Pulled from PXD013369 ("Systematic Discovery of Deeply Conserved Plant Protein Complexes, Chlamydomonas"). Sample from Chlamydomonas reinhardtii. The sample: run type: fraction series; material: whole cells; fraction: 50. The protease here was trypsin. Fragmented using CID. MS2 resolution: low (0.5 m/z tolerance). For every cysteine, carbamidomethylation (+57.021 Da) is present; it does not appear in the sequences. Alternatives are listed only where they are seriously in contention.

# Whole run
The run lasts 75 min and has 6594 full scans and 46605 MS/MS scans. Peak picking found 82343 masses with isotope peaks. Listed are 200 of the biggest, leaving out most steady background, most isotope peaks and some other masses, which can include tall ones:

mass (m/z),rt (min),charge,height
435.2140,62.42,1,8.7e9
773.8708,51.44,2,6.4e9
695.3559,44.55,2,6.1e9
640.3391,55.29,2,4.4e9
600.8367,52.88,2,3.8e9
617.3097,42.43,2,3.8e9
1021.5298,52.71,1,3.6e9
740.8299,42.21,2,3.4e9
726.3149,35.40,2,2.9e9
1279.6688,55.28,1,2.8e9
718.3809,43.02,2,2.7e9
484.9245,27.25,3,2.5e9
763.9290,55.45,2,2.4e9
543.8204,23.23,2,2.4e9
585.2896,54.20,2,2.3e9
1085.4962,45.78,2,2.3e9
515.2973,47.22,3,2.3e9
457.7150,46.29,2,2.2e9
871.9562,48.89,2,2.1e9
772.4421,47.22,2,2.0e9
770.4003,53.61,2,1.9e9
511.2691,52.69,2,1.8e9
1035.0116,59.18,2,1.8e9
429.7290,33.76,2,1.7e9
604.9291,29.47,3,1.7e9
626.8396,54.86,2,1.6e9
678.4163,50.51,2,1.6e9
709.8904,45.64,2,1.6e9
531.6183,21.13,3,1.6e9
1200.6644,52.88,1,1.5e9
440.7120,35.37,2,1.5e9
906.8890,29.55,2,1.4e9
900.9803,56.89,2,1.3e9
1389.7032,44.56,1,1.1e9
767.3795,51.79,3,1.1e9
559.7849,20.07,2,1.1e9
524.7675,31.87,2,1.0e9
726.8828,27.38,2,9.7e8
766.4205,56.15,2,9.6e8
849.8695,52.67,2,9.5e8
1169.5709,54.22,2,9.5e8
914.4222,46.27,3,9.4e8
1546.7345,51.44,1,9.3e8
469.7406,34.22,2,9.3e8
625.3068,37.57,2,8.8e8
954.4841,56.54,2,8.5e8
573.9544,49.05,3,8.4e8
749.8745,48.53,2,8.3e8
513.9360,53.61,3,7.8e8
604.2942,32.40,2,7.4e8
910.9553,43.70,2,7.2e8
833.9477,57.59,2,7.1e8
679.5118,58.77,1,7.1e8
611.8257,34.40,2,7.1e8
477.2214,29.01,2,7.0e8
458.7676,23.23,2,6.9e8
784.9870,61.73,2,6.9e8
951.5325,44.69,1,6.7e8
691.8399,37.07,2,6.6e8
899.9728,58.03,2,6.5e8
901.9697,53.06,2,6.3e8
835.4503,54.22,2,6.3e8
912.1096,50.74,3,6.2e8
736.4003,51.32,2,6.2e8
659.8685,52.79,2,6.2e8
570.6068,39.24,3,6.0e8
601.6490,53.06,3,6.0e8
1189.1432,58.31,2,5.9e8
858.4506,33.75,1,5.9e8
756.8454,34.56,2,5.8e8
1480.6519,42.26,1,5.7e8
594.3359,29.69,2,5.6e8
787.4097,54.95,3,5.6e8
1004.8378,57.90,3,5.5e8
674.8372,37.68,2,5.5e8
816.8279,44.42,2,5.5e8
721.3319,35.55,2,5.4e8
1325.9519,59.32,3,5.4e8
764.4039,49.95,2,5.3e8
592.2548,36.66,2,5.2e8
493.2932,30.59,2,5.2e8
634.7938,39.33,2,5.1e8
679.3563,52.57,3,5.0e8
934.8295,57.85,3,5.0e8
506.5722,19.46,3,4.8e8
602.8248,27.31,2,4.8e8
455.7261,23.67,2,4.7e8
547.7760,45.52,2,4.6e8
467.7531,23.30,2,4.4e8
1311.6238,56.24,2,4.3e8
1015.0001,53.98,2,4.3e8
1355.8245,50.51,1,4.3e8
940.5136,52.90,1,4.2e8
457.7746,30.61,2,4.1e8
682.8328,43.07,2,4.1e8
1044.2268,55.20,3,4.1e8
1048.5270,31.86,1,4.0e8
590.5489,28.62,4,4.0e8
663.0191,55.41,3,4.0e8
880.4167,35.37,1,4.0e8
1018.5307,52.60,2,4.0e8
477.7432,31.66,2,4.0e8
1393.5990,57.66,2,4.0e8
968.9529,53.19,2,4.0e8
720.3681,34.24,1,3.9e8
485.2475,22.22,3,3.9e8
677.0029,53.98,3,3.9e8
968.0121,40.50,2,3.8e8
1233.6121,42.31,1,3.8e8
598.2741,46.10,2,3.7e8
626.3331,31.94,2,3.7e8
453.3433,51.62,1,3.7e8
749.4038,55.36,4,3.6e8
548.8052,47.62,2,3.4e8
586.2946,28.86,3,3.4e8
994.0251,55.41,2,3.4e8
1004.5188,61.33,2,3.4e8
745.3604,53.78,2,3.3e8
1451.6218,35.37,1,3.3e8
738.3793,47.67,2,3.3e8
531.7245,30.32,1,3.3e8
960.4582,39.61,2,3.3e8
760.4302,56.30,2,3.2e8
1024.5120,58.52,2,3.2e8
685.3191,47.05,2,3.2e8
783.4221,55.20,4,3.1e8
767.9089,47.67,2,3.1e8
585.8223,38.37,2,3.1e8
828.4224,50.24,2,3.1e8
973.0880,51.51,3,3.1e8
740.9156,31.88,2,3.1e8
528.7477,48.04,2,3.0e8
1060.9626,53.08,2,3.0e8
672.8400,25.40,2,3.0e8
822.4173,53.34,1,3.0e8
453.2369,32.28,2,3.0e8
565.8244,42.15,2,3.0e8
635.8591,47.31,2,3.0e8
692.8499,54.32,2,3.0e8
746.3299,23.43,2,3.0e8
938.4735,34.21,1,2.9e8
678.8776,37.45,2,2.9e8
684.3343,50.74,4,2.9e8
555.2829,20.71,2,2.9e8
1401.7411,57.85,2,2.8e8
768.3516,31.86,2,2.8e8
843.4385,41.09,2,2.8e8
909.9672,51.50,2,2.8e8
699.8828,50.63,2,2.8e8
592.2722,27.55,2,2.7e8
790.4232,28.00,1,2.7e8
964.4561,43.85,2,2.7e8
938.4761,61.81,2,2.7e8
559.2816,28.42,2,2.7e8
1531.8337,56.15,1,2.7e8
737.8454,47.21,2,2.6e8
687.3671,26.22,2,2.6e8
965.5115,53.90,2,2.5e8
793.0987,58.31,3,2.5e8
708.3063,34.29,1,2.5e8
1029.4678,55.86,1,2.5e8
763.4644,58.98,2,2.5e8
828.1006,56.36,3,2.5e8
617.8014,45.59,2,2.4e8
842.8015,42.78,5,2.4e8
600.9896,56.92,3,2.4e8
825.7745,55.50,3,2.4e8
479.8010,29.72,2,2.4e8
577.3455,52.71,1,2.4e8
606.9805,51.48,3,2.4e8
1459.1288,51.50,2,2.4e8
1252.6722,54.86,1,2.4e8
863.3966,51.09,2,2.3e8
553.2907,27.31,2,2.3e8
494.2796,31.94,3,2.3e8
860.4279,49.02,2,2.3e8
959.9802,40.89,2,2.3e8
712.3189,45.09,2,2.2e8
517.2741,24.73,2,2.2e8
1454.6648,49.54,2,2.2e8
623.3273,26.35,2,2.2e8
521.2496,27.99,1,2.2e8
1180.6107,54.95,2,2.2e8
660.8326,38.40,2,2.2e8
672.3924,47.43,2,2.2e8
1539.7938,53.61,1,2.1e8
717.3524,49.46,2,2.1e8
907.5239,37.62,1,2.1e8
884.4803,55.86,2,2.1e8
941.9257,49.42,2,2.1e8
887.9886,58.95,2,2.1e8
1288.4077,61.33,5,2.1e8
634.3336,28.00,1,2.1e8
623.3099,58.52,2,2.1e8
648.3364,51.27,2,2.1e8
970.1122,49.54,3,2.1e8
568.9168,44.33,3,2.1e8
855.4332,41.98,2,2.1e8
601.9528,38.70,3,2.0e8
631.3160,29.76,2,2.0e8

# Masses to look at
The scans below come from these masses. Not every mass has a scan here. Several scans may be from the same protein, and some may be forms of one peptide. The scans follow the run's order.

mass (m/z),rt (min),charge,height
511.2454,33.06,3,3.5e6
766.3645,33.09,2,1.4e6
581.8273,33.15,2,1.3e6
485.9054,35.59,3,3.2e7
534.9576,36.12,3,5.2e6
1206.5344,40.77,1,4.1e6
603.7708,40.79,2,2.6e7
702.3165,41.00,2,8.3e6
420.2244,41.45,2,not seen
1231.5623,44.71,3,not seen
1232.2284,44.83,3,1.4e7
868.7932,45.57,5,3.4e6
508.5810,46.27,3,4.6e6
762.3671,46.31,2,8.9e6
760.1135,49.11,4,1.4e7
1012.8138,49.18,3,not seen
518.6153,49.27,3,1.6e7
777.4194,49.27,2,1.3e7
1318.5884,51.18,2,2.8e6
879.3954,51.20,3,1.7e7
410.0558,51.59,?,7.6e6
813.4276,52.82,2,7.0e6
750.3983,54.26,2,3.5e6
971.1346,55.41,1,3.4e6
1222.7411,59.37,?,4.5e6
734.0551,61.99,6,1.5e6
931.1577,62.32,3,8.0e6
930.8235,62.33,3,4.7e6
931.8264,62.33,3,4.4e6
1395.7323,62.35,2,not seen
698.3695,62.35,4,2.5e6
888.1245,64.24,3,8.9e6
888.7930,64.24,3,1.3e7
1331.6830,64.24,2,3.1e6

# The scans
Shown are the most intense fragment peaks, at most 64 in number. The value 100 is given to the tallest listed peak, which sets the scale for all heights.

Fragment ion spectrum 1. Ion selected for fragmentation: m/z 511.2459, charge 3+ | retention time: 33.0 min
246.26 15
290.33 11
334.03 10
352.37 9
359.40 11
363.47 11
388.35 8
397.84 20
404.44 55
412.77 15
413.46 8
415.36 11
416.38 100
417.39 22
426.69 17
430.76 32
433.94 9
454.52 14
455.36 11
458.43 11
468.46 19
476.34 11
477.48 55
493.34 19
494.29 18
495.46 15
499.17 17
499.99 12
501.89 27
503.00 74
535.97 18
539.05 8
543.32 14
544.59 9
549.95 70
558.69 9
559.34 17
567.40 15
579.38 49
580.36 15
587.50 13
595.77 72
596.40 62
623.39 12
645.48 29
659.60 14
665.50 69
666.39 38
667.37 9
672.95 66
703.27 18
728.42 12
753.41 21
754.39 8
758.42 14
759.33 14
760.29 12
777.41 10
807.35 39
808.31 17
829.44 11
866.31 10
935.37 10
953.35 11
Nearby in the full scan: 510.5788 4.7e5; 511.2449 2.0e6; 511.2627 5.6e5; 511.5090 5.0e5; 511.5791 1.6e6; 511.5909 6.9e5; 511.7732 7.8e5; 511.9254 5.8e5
Fragment ions: {"y3": 359.40, "y4": 416.38, "y5": 579.38, "y6²⁺": 334.03, "y7": 829.44, "y7²⁺": 415.36, "b5": 543.32, "b6": 703.27, "b6²⁺": 352.37, "b7": 866.31, "b7²⁺": 433.94, "b8": 953.35, "b8²⁺": 477.48, "b9²⁺": 558.69, "b10²⁺": 587.50, "b9-H2O²⁺": 549.95, "y4+i": 417.39, "y5+i": 580.36}
Rank 1: KGDEICYSYGALR - 0.99

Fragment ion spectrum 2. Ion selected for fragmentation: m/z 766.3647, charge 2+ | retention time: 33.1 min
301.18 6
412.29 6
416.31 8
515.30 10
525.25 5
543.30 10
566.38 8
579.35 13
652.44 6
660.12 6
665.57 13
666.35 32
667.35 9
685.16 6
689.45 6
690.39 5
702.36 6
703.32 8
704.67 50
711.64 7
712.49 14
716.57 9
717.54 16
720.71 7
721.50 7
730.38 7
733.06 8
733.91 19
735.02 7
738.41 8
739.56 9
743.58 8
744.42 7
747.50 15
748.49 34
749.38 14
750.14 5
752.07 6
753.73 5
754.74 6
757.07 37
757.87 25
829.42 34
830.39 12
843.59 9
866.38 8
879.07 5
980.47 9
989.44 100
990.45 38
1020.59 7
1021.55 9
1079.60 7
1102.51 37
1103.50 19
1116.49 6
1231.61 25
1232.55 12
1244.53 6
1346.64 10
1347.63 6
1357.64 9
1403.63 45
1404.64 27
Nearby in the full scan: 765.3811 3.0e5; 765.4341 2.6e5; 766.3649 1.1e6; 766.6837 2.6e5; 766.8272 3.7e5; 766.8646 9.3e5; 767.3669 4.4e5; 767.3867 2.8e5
The same neutral mass as scan 1, in a different charge state and at about the same time. The peaks in common include scan 1's b5, b6, b7, y4, y5 and y7.
Fragment ions: {"y4": 416.31, "y5": 579.35, "y6": 666.35, "y7": 829.42, "y8": 989.44, "y9": 1102.51, "y10": 1231.61, "y11": 1346.64, "y12": 1403.63, "y12²⁺": 702.36, "b3": 301.18, "b5": 543.30, "b6": 703.32, "b7": 866.38, "b9": 1116.49, "b11": 1244.53, "b12": 1357.64, "b4-H2O": 412.29, "b5-H2O": 525.25, "a5": 515.30, "precursor-H2O²⁺": 757.07, "y6+i": 667.35, "y7+i": 830.39, "y8+i": 990.45, "y9+i": 1103.50, "y10+i": 1232.55, "y11+i": 1347.63, "y12+i": 1404.64}
Rank 1: KGDEICYSYGALR - 0.99

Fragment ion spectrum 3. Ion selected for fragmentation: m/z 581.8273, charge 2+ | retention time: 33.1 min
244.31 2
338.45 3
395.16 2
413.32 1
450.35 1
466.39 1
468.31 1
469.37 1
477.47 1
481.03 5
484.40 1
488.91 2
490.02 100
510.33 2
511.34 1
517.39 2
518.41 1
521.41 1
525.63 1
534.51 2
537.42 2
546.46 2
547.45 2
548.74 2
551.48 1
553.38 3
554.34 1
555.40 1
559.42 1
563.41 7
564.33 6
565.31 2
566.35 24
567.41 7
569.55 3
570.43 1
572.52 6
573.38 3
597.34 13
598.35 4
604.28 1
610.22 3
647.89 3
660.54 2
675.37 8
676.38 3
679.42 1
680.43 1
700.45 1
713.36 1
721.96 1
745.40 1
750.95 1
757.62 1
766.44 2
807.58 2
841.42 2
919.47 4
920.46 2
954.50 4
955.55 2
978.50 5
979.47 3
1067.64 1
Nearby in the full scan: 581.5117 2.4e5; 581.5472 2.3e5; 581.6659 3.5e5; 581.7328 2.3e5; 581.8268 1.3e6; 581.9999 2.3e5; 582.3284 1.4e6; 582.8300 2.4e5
Fragment ions: {"y5": 566.35, "y9": 978.50, "y9²⁺": 490.02, "b6": 597.34, "b9": 919.47, "y5+i": 567.41, "b6+i": 598.35, "b9+i": 920.46, "y9+i": 979.47}
Rank 1: ALPDSLPPQPK - 0.99

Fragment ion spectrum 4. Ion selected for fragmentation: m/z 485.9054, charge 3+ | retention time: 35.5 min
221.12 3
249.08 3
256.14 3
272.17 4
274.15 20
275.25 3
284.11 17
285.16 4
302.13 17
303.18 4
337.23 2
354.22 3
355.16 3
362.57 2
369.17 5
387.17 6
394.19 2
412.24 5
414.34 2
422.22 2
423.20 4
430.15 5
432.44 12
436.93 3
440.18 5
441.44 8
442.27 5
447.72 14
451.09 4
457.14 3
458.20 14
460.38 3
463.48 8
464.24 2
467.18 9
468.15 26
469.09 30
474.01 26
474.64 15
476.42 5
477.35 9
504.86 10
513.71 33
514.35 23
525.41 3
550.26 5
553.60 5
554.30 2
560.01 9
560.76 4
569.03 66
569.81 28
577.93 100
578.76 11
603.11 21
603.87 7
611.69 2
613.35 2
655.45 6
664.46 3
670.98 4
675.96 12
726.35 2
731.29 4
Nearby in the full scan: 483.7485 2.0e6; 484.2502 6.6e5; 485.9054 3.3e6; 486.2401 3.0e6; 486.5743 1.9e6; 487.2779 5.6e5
Fragment ions: {"y5": 613.35, "y6": 726.35, "y7²⁺": 432.44, "y8²⁺": 513.71, "y9²⁺": 577.93, "y10³⁺": 447.72, "b2": 302.13, "b3": 430.15, "y4-NH3": 467.18, "y9-H2O²⁺": 569.03, "a2": 274.15, "y2 or b2-H2O": 284.11}
Rank 1: DWQYHLESLHK - 0.99

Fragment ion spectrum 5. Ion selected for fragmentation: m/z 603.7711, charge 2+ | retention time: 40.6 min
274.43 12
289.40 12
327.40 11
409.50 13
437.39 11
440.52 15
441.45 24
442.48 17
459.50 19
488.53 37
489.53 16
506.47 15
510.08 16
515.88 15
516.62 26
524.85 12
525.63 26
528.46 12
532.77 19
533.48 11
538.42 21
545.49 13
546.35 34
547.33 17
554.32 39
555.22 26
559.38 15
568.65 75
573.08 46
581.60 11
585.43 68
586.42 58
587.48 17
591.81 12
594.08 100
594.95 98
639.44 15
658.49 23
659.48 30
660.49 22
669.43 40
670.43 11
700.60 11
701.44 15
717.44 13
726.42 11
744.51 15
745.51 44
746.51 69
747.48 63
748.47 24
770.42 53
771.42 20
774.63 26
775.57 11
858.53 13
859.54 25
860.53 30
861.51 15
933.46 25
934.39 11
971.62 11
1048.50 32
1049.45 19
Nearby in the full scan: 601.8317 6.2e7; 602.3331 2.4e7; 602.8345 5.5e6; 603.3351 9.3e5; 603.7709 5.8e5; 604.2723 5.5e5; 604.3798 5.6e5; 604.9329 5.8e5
Fragment ions: {"y4": 506.47, "y5": 669.43, "y6": 770.42, "y7": 933.46, "y8": 1048.50, "y8²⁺": 524.85, "b4": 437.39, "b5": 538.42, "b6": 701.44, "y5+i": 670.43, "y6+i": 771.42, "y7+i": 934.39, "y8+i": 1049.45}
Rank 1: GTDYTYDLMK - 0.99

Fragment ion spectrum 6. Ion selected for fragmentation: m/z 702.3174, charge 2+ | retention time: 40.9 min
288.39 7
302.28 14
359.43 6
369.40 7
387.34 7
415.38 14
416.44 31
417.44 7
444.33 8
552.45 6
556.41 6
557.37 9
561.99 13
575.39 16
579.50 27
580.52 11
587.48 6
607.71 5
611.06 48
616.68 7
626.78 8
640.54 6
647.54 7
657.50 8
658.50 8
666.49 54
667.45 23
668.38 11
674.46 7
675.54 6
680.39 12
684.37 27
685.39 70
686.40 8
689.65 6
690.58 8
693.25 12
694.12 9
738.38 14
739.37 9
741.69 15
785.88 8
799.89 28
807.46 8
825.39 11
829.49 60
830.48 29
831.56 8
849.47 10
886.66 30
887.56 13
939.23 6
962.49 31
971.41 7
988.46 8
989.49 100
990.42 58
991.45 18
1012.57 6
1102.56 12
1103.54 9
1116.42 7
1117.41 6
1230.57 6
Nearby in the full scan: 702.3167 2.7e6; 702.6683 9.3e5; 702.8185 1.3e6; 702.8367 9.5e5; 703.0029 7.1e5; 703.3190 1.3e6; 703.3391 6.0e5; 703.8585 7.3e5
Against scan 2, the neutral mass is about 128.09 Da lighter. Recurring here: that scan's y4, y5, y6, y7, y8 and y9. Moved by the same mass: that scan's b6 to 575.39 (b5 here), b7 to 738.38 (b6 here), b9 to 988.46 (b8 here).
Fragment ions: {"y2": 288.39, "y3": 359.43, "y4": 416.44, "y5": 579.50, "y6": 666.49, "y7": 829.49, "y8": 989.49, "y9": 1102.56, "y10²⁺": 616.68, "b3": 302.28, "b5": 575.39, "b6": 738.38, "b7": 825.39, "b8": 988.46, "b5-H2O": 557.37, "b7-H2O": 807.46, "a4": 387.34, "b4 or y7²⁺": 415.38, "y4+i": 417.44, "y5+i": 580.52, "y6+i": 667.45, "y7+i": 830.48, "y8+i": 990.42, "y9+i": 1103.54}
Rank 1: GDEICYSYGALR - 0.99

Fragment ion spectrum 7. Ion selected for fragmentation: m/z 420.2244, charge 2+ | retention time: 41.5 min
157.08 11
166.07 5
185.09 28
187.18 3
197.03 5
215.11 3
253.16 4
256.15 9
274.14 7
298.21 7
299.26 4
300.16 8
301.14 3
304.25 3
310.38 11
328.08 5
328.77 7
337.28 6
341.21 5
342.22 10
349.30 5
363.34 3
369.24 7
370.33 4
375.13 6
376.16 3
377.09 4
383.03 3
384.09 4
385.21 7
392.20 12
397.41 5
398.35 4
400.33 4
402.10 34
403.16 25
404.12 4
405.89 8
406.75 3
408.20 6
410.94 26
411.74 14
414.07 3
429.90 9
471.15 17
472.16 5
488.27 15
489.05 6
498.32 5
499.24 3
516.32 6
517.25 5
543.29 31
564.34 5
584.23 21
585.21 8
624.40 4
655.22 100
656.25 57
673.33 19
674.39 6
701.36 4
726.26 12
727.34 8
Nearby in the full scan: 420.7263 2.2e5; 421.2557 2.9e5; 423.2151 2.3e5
Fragment ions: {"y2": 342.22, "y3": 471.15, "y4": 584.23, "y5": 655.22, "y6": 726.26, "b2": 185.09, "b3": 256.15, "b4": 369.24, "b5": 498.32, "a2": 157.08, "y3+i": 472.16, "y4+i": 585.21}
Rank 1: LAALEWH - 0.95

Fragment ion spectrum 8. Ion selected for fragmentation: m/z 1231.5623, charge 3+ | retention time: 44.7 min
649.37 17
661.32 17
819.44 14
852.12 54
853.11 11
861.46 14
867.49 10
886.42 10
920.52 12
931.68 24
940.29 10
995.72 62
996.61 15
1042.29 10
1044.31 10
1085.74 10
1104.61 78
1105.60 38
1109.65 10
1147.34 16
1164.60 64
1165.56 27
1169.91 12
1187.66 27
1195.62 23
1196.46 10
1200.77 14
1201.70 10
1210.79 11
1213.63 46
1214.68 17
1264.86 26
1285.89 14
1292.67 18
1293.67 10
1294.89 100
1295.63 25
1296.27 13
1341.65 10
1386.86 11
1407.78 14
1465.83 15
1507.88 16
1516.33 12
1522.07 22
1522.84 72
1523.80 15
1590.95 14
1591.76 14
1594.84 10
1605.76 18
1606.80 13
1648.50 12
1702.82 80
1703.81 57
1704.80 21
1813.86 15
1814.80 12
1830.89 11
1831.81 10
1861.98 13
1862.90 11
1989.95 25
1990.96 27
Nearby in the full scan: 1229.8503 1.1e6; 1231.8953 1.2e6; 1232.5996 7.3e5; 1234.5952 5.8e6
Fragment ions: {"y5": 661.32, "y7": 819.44, "y8": 920.52, "y10": 1164.60, "y11": 1292.67, "y14": 1605.76, "y15": 1702.82, "y15²⁺": 852.12, "y16": 1830.89, "y18²⁺": 1042.29, "y19²⁺": 1085.74, "y21²⁺": 1210.79, "y23²⁺": 1294.89, "y27²⁺": 1522.07, "y28²⁺": 1590.95, "y29²⁺": 1648.50, "y31³⁺": 1169.91, "b6": 649.37, "b8": 861.46, "b10": 1104.61, "b17": 1861.98, "b17²⁺": 931.68, "b18": 1989.95, "b18²⁺": 995.72, "b19²⁺": 1044.31, "b22²⁺": 1200.77, "b23²⁺": 1264.86, "b25²⁺": 1386.86, "b27²⁺": 1465.83, "b28²⁺": 1516.33, "y16-NH3": 1813.86, "b13-H2O": 1341.65, "b10+i": 1105.60, "y10+i": 1165.56, "y11+i": 1293.67, "y14+i": 1606.80, "y15+i": 1703.81, "y16-NH3+i": 1814.80, "y16+i": 1831.81, "b17+i": 1862.90, "b18+i": 1990.96}
Rank 1: LALVDHPDQDPASYSHDQPPSEQPFTGTPEEMR with an M+1 precursor - 0.98

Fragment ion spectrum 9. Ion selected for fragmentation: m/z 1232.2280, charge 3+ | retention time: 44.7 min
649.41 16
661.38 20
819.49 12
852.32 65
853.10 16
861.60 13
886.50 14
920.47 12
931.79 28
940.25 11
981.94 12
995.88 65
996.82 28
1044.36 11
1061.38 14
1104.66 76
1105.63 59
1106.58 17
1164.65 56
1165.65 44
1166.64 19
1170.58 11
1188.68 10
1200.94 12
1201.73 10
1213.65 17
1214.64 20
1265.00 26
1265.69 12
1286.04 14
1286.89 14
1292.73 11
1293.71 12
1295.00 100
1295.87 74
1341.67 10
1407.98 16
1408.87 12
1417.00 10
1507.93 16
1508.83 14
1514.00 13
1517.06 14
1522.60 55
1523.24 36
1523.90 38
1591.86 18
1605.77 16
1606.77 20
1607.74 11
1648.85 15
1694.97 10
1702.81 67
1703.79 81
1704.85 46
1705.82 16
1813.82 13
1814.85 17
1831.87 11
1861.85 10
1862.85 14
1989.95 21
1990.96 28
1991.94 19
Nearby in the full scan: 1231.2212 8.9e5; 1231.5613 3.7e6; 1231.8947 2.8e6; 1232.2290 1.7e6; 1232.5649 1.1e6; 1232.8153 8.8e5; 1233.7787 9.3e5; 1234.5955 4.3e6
Fragment ions: {"y5": 661.38, "y7": 819.49, "y8": 920.47, "y10": 1164.65, "y11": 1292.73, "y14": 1605.77, "y15": 1702.81, "y23²⁺": 1295.00, "y25²⁺": 1417.00, "y27²⁺": 1522.60, "y28³⁺": 1061.38, "y29²⁺": 1648.85, "y31³⁺": 1170.58, "b6": 649.41, "b8": 861.60, "b14": 1523.90, "b17": 1862.85, "b18": 1990.96, "b18²⁺": 995.88, "b23²⁺": 1265.00, "b28²⁺": 1517.06, "b28-H2O²⁺": 1507.93, "y10+i": 1165.65, "y15+i": 1703.79, "b18+i": 1991.94}
Rank 1: LALVDHPDQ(deam)DPASYSHDQPPSEQPFTGTPEEMR with an M+2 precursor - 0.55 or LALVDHPDQDPASYSHDQ(deam)PPSEQPFTGTPEEMR with an M+2 precursor - 0.20 or LALVDHPDQDPASYSHDQPPSEQPFTGTPEEMR with an M+3 precursor - 0.10
A deamidated peptide is hard to tell from a heavier isotope of the unmodified one.

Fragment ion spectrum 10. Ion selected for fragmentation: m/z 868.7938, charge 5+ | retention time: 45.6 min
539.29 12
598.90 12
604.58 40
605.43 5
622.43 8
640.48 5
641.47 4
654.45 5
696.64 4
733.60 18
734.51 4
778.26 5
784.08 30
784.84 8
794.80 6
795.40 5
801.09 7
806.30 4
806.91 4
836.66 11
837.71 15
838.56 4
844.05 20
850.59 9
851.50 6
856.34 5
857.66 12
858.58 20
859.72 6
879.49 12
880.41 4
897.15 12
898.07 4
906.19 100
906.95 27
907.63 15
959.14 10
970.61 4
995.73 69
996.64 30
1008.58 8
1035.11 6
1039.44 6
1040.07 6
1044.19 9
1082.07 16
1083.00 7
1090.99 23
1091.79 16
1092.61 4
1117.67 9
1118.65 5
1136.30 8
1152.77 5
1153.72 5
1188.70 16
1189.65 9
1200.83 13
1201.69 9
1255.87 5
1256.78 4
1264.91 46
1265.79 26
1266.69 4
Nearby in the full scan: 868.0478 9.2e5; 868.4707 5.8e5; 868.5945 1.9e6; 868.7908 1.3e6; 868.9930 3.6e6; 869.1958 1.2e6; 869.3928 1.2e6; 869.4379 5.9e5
Fragment ions: {"y12²⁺": 733.60, "y14²⁺": 857.66, "y15²⁺": 906.19, "b18²⁺": 995.73, "b19²⁺": 1044.19, "b22²⁺": 1200.83, "b23²⁺": 1264.91, "y13²⁺ or y20³⁺": 784.08}
Rank 1: LALVDHPDQDPASYSHDQPPSEQPFTGTPEEMRTEMER with an M+2 precursor - 0.80

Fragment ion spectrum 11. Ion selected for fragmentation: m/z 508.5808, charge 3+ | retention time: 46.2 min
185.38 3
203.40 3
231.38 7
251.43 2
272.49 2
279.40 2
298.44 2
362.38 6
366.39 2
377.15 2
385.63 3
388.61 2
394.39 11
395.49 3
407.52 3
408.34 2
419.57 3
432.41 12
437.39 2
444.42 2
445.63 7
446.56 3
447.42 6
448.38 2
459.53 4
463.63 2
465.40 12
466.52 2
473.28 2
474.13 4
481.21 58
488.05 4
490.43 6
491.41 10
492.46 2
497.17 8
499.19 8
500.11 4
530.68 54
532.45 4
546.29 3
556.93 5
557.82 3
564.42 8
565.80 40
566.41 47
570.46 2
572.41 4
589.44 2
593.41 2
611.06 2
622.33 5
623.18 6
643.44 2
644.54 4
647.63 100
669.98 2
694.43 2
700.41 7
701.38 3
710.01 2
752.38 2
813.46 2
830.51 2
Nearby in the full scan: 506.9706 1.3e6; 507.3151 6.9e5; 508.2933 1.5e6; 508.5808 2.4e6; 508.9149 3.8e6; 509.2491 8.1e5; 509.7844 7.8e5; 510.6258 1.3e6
Fragment ions: {"y2": 272.49, "y4": 532.45, "y7²⁺": 445.63, "y8²⁺": 481.21, "y9²⁺": 530.68, "y10²⁺": 565.80, "y11²⁺": 647.63, "b2": 231.38, "b3": 394.39, "b4": 465.40, "b5": 564.42, "b10²⁺": 570.46, "b3+i": 395.49, "b4+i": 466.52}
Rank 1: DDYAVAHYGFLPR - 0.99

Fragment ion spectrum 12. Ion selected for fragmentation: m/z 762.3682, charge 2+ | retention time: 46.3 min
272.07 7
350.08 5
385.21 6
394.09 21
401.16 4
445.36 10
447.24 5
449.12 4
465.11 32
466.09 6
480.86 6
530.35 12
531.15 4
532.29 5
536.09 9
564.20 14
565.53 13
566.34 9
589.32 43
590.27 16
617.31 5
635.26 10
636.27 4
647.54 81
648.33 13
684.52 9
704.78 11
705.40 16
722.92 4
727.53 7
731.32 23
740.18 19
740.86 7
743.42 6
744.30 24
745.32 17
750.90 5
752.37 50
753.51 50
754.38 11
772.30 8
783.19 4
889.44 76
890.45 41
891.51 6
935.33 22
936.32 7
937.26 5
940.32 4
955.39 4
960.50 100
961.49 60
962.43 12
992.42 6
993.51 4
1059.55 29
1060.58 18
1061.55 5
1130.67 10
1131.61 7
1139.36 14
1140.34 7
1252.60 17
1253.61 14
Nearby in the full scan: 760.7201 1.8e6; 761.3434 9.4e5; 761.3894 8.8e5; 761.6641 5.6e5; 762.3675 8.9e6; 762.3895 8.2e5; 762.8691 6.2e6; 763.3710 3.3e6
The same neutral mass as scan 11, at another charge and at about the same time. The peaks in common include that scan's b4, b5, y2, y4, y7²⁺, y8²⁺, y9²⁺ and y11²⁺.
Fragment ions: {"y2": 272.07, "y3": 385.21, "y4": 532.29, "y5": 589.32, "y6": 752.37, "y7": 889.44, "y7²⁺": 445.36, "y8": 960.50, "y8²⁺": 480.86, "y9": 1059.55, "y9²⁺": 530.35, "y10": 1130.67, "y11²⁺": 647.54, "y12²⁺": 704.78, "b3": 394.09, "b4": 465.11, "b5": 564.20, "b6": 635.26, "b7": 772.30, "b8": 935.33, "b9": 992.42, "b10": 1139.36, "b11": 1252.60, "b4-H2O": 447.24, "b6-H2O": 617.31, "a7": 744.30, "b4+i": 466.09, "y5+i": 590.27, "b6+i": 636.27, "y7+i": 890.45, "b8+i": 936.32, "y8+i": 961.49, "b9+i": 993.51, "y9+i": 1060.58, "y10+i": 1131.61, "b10+i": 1140.34, "b11+i": 1253.61}
Rank 1: DDYAVAHYGFLPR - 0.99

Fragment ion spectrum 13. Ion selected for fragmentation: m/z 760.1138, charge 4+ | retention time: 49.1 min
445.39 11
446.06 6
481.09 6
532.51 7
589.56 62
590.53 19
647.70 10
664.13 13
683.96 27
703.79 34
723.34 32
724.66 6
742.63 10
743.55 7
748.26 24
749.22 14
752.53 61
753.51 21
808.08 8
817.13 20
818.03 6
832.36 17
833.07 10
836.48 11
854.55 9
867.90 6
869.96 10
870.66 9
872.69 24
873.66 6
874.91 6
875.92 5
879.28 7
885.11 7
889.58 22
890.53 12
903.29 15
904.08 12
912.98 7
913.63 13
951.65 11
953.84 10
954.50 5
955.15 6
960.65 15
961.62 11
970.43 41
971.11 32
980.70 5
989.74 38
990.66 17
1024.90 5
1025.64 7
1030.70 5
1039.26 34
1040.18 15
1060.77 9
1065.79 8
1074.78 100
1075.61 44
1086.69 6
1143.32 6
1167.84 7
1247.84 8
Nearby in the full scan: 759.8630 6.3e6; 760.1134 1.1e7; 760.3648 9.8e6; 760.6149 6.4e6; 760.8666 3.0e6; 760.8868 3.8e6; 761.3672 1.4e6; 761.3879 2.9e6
Fragment ions: {"y4": 532.51, "y5": 589.56, "y6": 752.53, "y7": 889.58, "y7²⁺": 445.39, "y8": 960.65, "y8²⁺": 481.09, "y11²⁺": 647.70, "y20²⁺": 1167.84, "y21²⁺": 1247.84, "y22³⁺": 869.96, "y25³⁺": 970.43, "b15²⁺": 872.69, "b17²⁺": 989.74, "b18²⁺": 1039.26, "b19²⁺": 1074.78, "b20²⁺": 1143.32, "b21³⁺": 817.13, "b17-H2O²⁺": 980.70, "b19-H2O²⁺": 1065.79, "y5+i": 590.53, "y6+i": 753.51, "y7+i": 890.53, "y8+i": 961.62}
Rank 1: KGDEICYSYGALRDDYAVAHYGFLPR with an M+1 precursor - 0.99

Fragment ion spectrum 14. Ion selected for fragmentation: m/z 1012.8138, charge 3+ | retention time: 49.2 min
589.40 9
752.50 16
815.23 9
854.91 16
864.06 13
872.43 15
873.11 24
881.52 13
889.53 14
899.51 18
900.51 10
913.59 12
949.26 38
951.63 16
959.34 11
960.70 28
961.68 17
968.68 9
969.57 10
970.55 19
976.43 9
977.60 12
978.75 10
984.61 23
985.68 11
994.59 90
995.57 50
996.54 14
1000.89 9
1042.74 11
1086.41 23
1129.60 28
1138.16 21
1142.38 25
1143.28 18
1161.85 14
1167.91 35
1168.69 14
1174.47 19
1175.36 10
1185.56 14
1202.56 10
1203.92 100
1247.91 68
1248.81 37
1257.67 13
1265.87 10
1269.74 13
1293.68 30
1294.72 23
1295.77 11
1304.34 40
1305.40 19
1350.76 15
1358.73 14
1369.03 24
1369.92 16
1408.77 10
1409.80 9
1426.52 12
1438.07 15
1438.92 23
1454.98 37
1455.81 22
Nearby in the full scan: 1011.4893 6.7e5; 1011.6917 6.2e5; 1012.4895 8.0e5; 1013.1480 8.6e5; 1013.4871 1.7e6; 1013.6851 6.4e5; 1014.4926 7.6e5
Compared with scan 12, the neutral mass is about 1512.70 Da heavier. Shared peaks include scan 12's y5, y6 and y7.
Fragment ions: {"y5": 589.40, "y6": 752.50, "y7": 889.53, "y11": 1293.68, "y12": 1408.77, "y18²⁺": 1042.74, "y19²⁺": 1086.41, "y20²⁺": 1167.91, "y21²⁺": 1247.91, "y22²⁺": 1304.34, "y23²⁺": 1369.03, "y24²⁺": 1426.52, "y25²⁺": 1454.98, "b14²⁺": 815.23, "b15²⁺ or y7-NH3": 872.43, "y11+i": 1294.72, "y12+i": 1409.80}
Rank 1: KGDEICYSYGALRDDYAVAHYGFLPR - 0.99

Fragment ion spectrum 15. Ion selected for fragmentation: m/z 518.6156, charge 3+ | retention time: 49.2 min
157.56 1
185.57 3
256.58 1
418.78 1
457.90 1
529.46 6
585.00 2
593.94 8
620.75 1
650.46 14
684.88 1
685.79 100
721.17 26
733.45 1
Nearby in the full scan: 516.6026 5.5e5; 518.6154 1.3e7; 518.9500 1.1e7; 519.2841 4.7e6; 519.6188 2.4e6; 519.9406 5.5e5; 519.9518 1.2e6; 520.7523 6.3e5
Fragment ions: {"y12²⁺": 685.79, "y13²⁺": 721.17, "b2": 185.57, "b3": 256.58}
Rank 1: LAALEWHISDLASK - 0.90

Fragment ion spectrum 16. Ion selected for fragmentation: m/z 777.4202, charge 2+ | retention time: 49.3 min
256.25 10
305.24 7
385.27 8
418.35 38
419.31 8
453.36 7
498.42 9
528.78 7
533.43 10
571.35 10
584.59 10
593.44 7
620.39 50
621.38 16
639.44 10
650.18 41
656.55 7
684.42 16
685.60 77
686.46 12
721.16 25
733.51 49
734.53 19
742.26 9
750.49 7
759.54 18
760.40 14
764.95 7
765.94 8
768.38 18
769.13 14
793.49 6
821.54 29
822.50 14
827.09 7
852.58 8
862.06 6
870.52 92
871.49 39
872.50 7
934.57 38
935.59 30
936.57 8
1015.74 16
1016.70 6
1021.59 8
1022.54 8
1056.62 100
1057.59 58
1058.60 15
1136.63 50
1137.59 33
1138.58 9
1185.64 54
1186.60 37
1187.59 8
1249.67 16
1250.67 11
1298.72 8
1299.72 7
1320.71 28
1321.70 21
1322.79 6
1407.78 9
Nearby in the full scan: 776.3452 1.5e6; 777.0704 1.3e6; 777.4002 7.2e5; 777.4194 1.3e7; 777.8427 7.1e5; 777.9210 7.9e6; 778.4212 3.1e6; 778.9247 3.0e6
Same neutral mass as scan 15, at another charge and at about the same time. Shared peaks include that scan's b3, y12²⁺ and y13²⁺.
Fragment ions: {"y3": 305.24, "y4": 418.35, "y5": 533.43, "y6": 620.39, "y7": 733.51, "y8": 870.52, "y9": 1056.62, "y9²⁺": 528.78, "y10": 1185.64, "y10²⁺": 593.44, "y11": 1298.72, "y11²⁺": 650.18, "y12²⁺": 685.60, "y13²⁺": 721.16, "b3": 256.25, "b5": 498.42, "b6": 684.42, "b7": 821.54, "b8": 934.57, "b9": 1021.59, "b10": 1136.63, "b11": 1249.67, "b12": 1320.71, "b13": 1407.78, "y8-H2O": 852.58, "y10-H2O²⁺": 584.59, "a6": 656.55, "a7": 793.49, "precursor-H2O²⁺": 768.38, "y4+i": 419.31, "y6+i": 621.38, "y7+i": 734.53, "b7+i": 822.50, "y8+i": 871.49, "y9+i": 1057.59, "b10+i": 1137.59, "y10+i": 1186.60, "b11+i": 1250.67, "y11+i": 1299.72, "b12+i": 1321.70}
Rank 1: LAALEWHISDLASK - 0.99

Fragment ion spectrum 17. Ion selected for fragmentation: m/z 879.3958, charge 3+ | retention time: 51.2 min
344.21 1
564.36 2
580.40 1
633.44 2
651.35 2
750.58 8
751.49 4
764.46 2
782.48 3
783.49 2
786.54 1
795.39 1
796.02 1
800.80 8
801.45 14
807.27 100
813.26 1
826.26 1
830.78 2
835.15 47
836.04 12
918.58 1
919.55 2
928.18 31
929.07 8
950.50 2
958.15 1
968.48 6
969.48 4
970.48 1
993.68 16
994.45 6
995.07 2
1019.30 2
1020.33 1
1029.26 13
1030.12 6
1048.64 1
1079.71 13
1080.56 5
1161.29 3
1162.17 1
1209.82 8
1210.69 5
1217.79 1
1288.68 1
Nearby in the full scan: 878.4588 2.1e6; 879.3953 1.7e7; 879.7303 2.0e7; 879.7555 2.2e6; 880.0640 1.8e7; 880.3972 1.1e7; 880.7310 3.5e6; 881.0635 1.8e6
Fragment ions: {"y8": 1019.30, "y15²⁺": 835.15, "y16²⁺": 928.18, "y17²⁺": 993.68, "y18²⁺": 1029.26, "y19²⁺": 1079.71, "y20²⁺": 1161.29, "y21²⁺": 1209.82, "b6": 651.35, "b7": 782.48, "b8": 968.48, "b15-H2O²⁺ or y21-H2O³⁺": 800.80, "b7+i": 783.49, "b8+i": 969.48, "y8+i": 1020.33}
Rank 1: FAPYTAMWPAPDGLVNSCNMHEK - 0.99

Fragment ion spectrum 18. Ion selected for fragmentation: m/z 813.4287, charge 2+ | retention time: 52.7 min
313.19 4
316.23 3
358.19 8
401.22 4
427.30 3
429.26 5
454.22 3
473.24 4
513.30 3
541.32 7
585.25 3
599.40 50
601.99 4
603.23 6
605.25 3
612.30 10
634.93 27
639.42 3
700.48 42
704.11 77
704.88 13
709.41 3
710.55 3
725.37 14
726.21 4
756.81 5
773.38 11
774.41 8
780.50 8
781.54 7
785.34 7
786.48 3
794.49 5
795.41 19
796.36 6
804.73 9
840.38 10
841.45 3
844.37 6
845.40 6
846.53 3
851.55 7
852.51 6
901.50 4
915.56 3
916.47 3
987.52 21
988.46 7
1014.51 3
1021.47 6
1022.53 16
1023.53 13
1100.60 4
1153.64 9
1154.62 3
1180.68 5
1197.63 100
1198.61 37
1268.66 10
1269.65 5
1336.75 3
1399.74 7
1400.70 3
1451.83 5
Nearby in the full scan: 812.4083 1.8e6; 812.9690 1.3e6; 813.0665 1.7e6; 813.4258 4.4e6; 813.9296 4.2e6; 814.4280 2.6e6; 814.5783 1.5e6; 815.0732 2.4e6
Fragment ions: {"y3": 427.30, "y4": 541.32, "y5": 612.30, "y6": 725.37, "y7": 840.38, "y8": 987.52, "y9": 1100.60, "y10": 1197.63, "y10²⁺": 599.40, "y11": 1268.66, "y11²⁺": 634.93, "y12": 1399.74, "y12²⁺": 700.48, "b3": 358.19, "b4": 429.26, "b6": 639.42, "b7": 786.48, "b8": 901.50, "b9": 1014.51, "b12": 1336.75, "b13": 1451.83, "y10-NH3": 1180.68, "a4": 401.22, "precursor-H2O²⁺": 804.73, "y6+i": 726.21, "y7+i": 841.45, "y8+i": 988.46, "y10+i": 1198.61, "y11+i": 1269.65, "y12+i": 1400.70}
Rank 1: LLMAPIFDLANHDR - 0.99

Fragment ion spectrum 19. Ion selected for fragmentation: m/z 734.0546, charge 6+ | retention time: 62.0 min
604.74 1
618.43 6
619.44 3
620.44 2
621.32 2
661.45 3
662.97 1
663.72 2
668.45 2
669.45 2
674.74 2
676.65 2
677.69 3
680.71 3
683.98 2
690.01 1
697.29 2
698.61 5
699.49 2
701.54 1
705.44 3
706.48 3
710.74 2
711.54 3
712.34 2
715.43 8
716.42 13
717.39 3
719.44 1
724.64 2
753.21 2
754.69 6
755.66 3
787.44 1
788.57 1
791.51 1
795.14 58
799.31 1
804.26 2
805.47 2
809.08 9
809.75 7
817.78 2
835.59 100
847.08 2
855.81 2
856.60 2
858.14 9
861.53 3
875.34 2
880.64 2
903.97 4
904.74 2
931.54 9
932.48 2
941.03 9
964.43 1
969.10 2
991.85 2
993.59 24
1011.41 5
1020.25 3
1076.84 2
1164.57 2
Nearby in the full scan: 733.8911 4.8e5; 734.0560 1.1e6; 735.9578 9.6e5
Fragment ions: {"y19²⁺": 1020.25, "b26³⁺": 993.59}
Rank 1: LLMAPIFDLANHDRDCLHLLGPYDVSDFLTFLAGAPLKK with an M+2 precursor - 0.55

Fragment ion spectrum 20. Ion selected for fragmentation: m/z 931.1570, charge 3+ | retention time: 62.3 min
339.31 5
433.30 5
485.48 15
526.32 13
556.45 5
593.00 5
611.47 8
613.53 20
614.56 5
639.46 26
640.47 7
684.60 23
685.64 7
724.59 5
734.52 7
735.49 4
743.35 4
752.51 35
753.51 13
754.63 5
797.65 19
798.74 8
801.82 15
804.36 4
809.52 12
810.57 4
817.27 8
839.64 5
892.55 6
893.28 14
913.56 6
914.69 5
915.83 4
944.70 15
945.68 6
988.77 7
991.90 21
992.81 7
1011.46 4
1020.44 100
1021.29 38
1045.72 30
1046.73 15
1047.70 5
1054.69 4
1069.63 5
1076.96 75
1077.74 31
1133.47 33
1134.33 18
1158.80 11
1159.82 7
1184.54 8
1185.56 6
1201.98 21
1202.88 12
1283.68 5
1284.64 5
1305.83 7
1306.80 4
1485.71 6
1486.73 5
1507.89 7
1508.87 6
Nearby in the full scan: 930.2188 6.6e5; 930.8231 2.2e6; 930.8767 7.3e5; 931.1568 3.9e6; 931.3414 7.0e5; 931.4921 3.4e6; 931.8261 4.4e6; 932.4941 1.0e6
Fragment ions: {"y4": 485.48, "y5": 556.45, "y6": 613.53, "y7": 684.60, "y8": 797.65, "y9": 944.70, "y10": 1045.72, "y11": 1158.80, "y12": 1305.83, "y14": 1507.89, "y15²⁺": 804.36, "y18²⁺": 991.90, "y19²⁺": 1020.44, "y20²⁺": 1076.96, "y21²⁺": 1133.47, "y22²⁺": 1201.98, "y22³⁺": 801.82, "b4": 526.32, "b5": 639.46, "b6": 752.51, "b7": 809.52, "b9": 1069.63, "b10": 1184.54, "b10²⁺": 593.00, "b11": 1283.68, "b13": 1485.71, "b14²⁺": 817.27, "y6+i": 614.56, "b5+i": 640.47, "y7+i": 685.64, "b6+i": 753.51, "y8+i": 798.74, "b7+i": 810.57, "y9+i": 945.68, "y10+i": 1046.73, "y11+i": 1159.82, "b10+i": 1185.56, "b11+i": 1284.64, "y12+i": 1306.80, "b13+i": 1486.73, "y14+i": 1508.87}
Rank 1: DCLHLLGPYDVSDFLTFLAGAPLKK with an M+1 precursor - 0.99

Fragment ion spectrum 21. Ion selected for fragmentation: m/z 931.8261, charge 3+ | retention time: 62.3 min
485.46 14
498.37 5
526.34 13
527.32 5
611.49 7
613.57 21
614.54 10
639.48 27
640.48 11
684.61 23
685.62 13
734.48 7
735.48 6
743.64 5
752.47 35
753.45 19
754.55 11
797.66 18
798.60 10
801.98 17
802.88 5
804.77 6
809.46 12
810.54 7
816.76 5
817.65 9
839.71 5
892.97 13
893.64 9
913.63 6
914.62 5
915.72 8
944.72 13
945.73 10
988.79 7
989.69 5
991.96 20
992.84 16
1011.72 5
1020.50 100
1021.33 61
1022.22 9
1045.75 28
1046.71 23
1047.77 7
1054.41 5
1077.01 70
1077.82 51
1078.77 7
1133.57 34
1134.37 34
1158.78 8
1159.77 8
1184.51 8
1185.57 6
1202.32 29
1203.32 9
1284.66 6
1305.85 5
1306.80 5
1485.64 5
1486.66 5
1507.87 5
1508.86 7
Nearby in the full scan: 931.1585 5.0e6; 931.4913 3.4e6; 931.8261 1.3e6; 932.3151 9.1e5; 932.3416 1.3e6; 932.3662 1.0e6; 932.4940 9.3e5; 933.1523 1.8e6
Fragment ions: {"y4": 485.46, "y6": 613.57, "y7": 684.61, "y8": 797.66, "y9": 944.72, "y10": 1045.75, "y11": 1158.78, "y12": 1305.85, "y14": 1507.87, "y18²⁺": 991.96, "y19²⁺": 1020.50, "y20²⁺": 1077.01, "y21²⁺": 1133.57, "y24³⁺": 892.97, "b4": 526.34, "b5": 639.48, "b6": 752.47, "b7": 809.46, "b13": 1485.64, "b13²⁺": 743.64, "b18²⁺": 1054.41, "a4": 498.37, "b4+i": 527.32, "y6+i": 614.54, "b5+i": 640.48, "y7+i": 685.62, "b6+i": 753.45, "y8+i": 798.60, "b7+i": 810.54, "y10+i": 1046.71, "b13+i": 1486.66}
Rank 1: DCLHLLGPYDVSDFLTFLAGAPLKK with an M+3 precursor - 0.99

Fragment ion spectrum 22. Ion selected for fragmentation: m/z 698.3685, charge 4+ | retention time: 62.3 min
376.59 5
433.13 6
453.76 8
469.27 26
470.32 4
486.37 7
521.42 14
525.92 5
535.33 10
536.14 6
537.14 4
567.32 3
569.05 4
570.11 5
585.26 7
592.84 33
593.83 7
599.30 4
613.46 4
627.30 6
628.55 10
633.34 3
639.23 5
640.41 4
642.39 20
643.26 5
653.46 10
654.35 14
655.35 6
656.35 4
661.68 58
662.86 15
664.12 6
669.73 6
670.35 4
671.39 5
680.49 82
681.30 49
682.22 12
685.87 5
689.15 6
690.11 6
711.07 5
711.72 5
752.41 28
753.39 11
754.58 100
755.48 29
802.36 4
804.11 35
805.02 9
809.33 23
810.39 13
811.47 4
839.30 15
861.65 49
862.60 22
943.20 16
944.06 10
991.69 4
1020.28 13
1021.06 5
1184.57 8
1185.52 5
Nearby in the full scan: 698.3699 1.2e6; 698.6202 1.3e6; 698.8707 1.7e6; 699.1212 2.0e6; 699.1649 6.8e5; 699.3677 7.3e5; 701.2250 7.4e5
Fragment ions: {"y6": 613.46, "y12²⁺": 653.46, "y13²⁺": 711.07, "y14²⁺": 754.58, "y15²⁺": 804.11, "y16²⁺": 861.65, "y17²⁺": 943.20, "y18²⁺": 991.69, "y18³⁺": 661.68, "y19²⁺": 1020.28, "y19³⁺": 680.49, "y23³⁺": 839.30, "b5": 639.23, "b6": 752.41, "b7": 809.33, "b8²⁺": 453.76, "b9²⁺": 535.33, "b10": 1184.57, "b10²⁺": 592.84, "b11²⁺": 642.39, "b12²⁺": 685.87, "b6+i": 753.39, "b7+i": 810.39, "b10+i": 1185.52}
Rank 1: DCLHLLGPYDVSDFLTFLAGAPLKK - 0.99

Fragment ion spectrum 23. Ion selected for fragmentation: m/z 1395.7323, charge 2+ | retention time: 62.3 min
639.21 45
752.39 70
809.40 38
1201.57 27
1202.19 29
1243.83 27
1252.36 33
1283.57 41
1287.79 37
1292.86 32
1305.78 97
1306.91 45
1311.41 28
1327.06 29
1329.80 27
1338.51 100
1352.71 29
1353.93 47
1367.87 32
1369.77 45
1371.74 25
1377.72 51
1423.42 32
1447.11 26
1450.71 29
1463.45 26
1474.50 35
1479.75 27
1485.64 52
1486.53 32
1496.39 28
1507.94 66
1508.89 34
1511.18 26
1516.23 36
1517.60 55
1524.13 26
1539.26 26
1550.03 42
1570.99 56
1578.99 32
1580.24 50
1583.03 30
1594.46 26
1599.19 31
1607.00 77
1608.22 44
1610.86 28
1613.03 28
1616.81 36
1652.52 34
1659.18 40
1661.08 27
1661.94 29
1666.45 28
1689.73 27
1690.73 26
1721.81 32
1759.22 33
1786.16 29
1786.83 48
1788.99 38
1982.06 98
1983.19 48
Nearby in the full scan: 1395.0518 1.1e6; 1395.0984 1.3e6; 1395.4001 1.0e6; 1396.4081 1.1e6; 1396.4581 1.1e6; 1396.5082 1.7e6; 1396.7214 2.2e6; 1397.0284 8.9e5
Same neutral mass as scan 22, in a different charge state and at about the same time. Shared peaks include scan 22's b5, b6 and b7.
Fragment ions: {"y12": 1305.78, "y14": 1507.94, "y15": 1607.00, "y16": 1721.81, "y18": 1982.06, "y22²⁺": 1201.57, "y24²⁺": 1338.51, "b5": 639.21, "b6": 752.39, "b7": 809.40, "b11": 1283.57, "b13": 1485.64, "b12-H2O": 1352.71, "y12+i": 1306.91, "b13+i": 1486.53, "y14+i": 1508.89, "y18+i": 1983.19}
Rank 1: DCLHLLGPYDVSDFLTFLAGAPLKK - 0.90

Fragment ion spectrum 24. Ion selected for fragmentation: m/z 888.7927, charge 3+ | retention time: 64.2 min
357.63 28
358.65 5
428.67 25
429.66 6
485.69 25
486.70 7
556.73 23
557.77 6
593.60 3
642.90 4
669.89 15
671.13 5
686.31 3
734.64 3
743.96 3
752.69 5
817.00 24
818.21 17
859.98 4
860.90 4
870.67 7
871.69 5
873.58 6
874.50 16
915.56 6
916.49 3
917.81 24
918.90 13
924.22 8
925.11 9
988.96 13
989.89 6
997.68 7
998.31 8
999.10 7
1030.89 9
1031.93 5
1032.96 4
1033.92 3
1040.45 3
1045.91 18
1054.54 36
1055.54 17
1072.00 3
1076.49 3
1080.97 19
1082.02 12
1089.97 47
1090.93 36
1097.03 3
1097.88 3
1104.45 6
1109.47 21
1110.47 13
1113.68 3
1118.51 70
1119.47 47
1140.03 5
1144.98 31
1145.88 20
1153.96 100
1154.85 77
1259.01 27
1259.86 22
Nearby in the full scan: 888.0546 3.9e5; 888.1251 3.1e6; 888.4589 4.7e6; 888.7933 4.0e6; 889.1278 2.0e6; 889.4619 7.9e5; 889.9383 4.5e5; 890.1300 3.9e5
Fragment ions: {"y3": 357.63, "y4": 428.67, "y5": 485.69, "y6": 556.73, "y7": 669.89, "y9": 917.81, "y10": 1030.89, "b6": 752.69, "b12²⁺": 686.31, "b16²⁺": 924.22, "b19²⁺": 1089.97, "b20²⁺": 1118.51, "b21²⁺": 1153.96, "b23²⁺": 1259.01, "b17-H2O²⁺": 988.96, "b19-H2O²⁺": 1080.97, "b20-H2O²⁺": 1109.47, "b21-H2O²⁺": 1144.98, "y3+i": 358.65, "y4+i": 429.66, "y5+i": 486.70, "y6+i": 557.77, "y9+i": 918.90, "y10+i": 1031.93}
Rank 1: DCLHLLGPYDVSDFLTFLAGAPLK with an M+2 precursor - 0.85

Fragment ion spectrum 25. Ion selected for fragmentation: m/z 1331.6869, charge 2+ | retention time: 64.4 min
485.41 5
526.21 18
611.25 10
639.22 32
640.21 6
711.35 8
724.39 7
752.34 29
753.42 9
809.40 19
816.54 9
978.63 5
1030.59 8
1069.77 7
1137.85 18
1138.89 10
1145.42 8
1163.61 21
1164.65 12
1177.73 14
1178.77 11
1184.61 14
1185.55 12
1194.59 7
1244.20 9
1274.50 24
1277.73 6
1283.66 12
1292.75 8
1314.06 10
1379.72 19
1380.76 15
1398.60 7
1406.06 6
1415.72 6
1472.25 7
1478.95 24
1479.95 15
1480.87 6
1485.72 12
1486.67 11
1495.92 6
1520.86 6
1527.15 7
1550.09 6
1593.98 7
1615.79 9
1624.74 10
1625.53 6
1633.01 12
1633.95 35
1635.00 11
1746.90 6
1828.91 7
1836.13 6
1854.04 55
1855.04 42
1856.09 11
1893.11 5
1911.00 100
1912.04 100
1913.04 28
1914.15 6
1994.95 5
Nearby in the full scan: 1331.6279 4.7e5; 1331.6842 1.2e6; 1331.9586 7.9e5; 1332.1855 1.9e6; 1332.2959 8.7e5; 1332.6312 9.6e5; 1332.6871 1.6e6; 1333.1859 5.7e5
Relative to scan 22, the neutral mass is about 128.09 Da lighter. Shared peaks include that scan's b5, b6, b7 and b10. Moved by the same mass: scan 22's y6 to 485.41 (y5 here).
Fragment ions: {"y5": 485.41, "y8": 816.54, "y10": 1030.59, "y11": 1177.73, "y12": 1292.75, "y13": 1379.72, "y14": 1478.95, "y15": 1593.98, "y17": 1854.04, "y18": 1911.00, "y21²⁺": 1137.85, "y23²⁺": 1274.50, "b4": 526.21, "b5": 639.22, "b6": 752.34, "b7": 809.40, "b10": 1184.61, "b11": 1283.66, "b13": 1485.72, "y17-H2O": 1836.13, "y18-H2O": 1893.11, "b16-H2O": 1828.91, "a5": 611.25, "a6": 724.39, "b5+i": 640.21, "b6+i": 753.42, "y11+i": 1178.77, "b10+i": 1185.55, "y13+i": 1380.76, "y14+i": 1479.95, "b13+i": 1486.67, "y17+i": 1855.04, "y18+i": 1912.04}
Rank 1: DCLHLLGPYDVSDFLTFLAGAPLK - 0.99

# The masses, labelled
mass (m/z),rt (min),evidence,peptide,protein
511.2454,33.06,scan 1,KGDEICYSYGALR,Uncharacterized protein (A8IJK6)
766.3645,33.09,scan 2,KGDEICYSYGALR,Uncharacterized protein (A8IJK6)
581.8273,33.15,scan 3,ALPDSLPPQPK,Uncharacterized protein (A8IJK6)
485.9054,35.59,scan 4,DWQYHLESLHK,Uncharacterized protein (A8IJK6)
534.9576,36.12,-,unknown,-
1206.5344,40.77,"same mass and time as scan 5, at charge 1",GTDYTYDLMK,Uncharacterized protein (A8IJK6)
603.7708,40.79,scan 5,GTDYTYDLMK,Uncharacterized protein (A8IJK6)
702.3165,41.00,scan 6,GDEICYSYGALR,Uncharacterized protein (A8IJK6)
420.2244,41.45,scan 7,LAALEWH,Uncharacterized protein (A8IJK6)
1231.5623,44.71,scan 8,LALVDHPDQDPASYSHDQPPSEQPFTGTPEEMR with an M+1 precursor,Uncharacterized protein (A8IJK6)
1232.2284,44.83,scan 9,LALVDHPDQ(deam)DPASYSHDQPPSEQPFTGTPEEMR with an M+2 precursor (uncertain),Uncharacterized protein (A8IJK6)
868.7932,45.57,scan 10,LALVDHPDQDPASYSHDQPPSEQPFTGTPEEMRTEMER with an M+2 precursor (uncertain),"Uncharacterized protein (A8IJK6), if the peptide is right"
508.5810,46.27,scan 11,DDYAVAHYGFLPR,Uncharacterized protein (A8IJK6)
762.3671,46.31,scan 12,DDYAVAHYGFLPR,Uncharacterized protein (A8IJK6)
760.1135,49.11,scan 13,KGDEICYSYGALRDDYAVAHYGFLPR with an M+1 precursor,Uncharacterized protein (A8IJK6)
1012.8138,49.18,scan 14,KGDEICYSYGALRDDYAVAHYGFLPR,Uncharacterized protein (A8IJK6)
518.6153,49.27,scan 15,LAALEWHISDLASK,Uncharacterized protein (A8IJK6)
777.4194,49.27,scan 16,LAALEWHISDLASK,Uncharacterized protein (A8IJK6)
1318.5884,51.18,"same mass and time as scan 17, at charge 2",FAPYTAMWPAPDGLVNSCNMHEK,Uncharacterized protein (A8IJK6)
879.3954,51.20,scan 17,FAPYTAMWPAPDGLVNSCNMHEK,Uncharacterized protein (A8IJK6)
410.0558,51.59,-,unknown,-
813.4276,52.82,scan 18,LLMAPIFDLANHDR,Uncharacterized protein (A8IJK6)
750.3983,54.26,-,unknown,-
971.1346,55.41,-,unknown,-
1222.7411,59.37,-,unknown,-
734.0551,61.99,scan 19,LLMAPIFDLANHDRDCLHLLGPYDVSDFLTFLAGAPLKK with an M+2 precursor (uncertain),"Uncharacterized protein (A8IJK6), if the peptide is right"
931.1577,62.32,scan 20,DCLHLLGPYDVSDFLTFLAGAPLKK with an M+1 precursor,Uncharacterized protein (A8IJK6)
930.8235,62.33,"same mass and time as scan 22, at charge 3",DCLHLLGPYDVSDFLTFLAGAPLKK,Uncharacterized protein (A8IJK6)
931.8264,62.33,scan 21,DCLHLLGPYDVSDFLTFLAGAPLKK with an M+3 precursor,Uncharacterized protein (A8IJK6)
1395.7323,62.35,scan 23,DCLHLLGPYDVSDFLTFLAGAPLKK,Uncharacterized protein (A8IJK6)
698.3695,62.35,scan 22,DCLHLLGPYDVSDFLTFLAGAPLKK,Uncharacterized protein (A8IJK6)
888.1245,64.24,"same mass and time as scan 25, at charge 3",DCLHLLGPYDVSDFLTFLAGAPLK,Uncharacterized protein (A8IJK6)
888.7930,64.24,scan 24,DCLHLLGPYDVSDFLTFLAGAPLK with an M+2 precursor,Uncharacterized protein (A8IJK6)
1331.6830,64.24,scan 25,DCLHLLGPYDVSDFLTFLAGAPLK,Uncharacterized protein (A8IJK6)

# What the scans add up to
- Scans 1, 2, 3, 4, 5, 6, 7, 8, 9, 11, 12, 13, 14, 15, 16, 17, 18, 20, 21, 22, 23, 24 and 25: 14 peptides of Uncharacterized protein (CHLRE_12g503450v5, A8IJK6). These scans cover residues 102-124, 140-150, 195-258, 265-297, 312-332 and 339-352 of its 359 residues. Scans 10 and 19 may belong here too.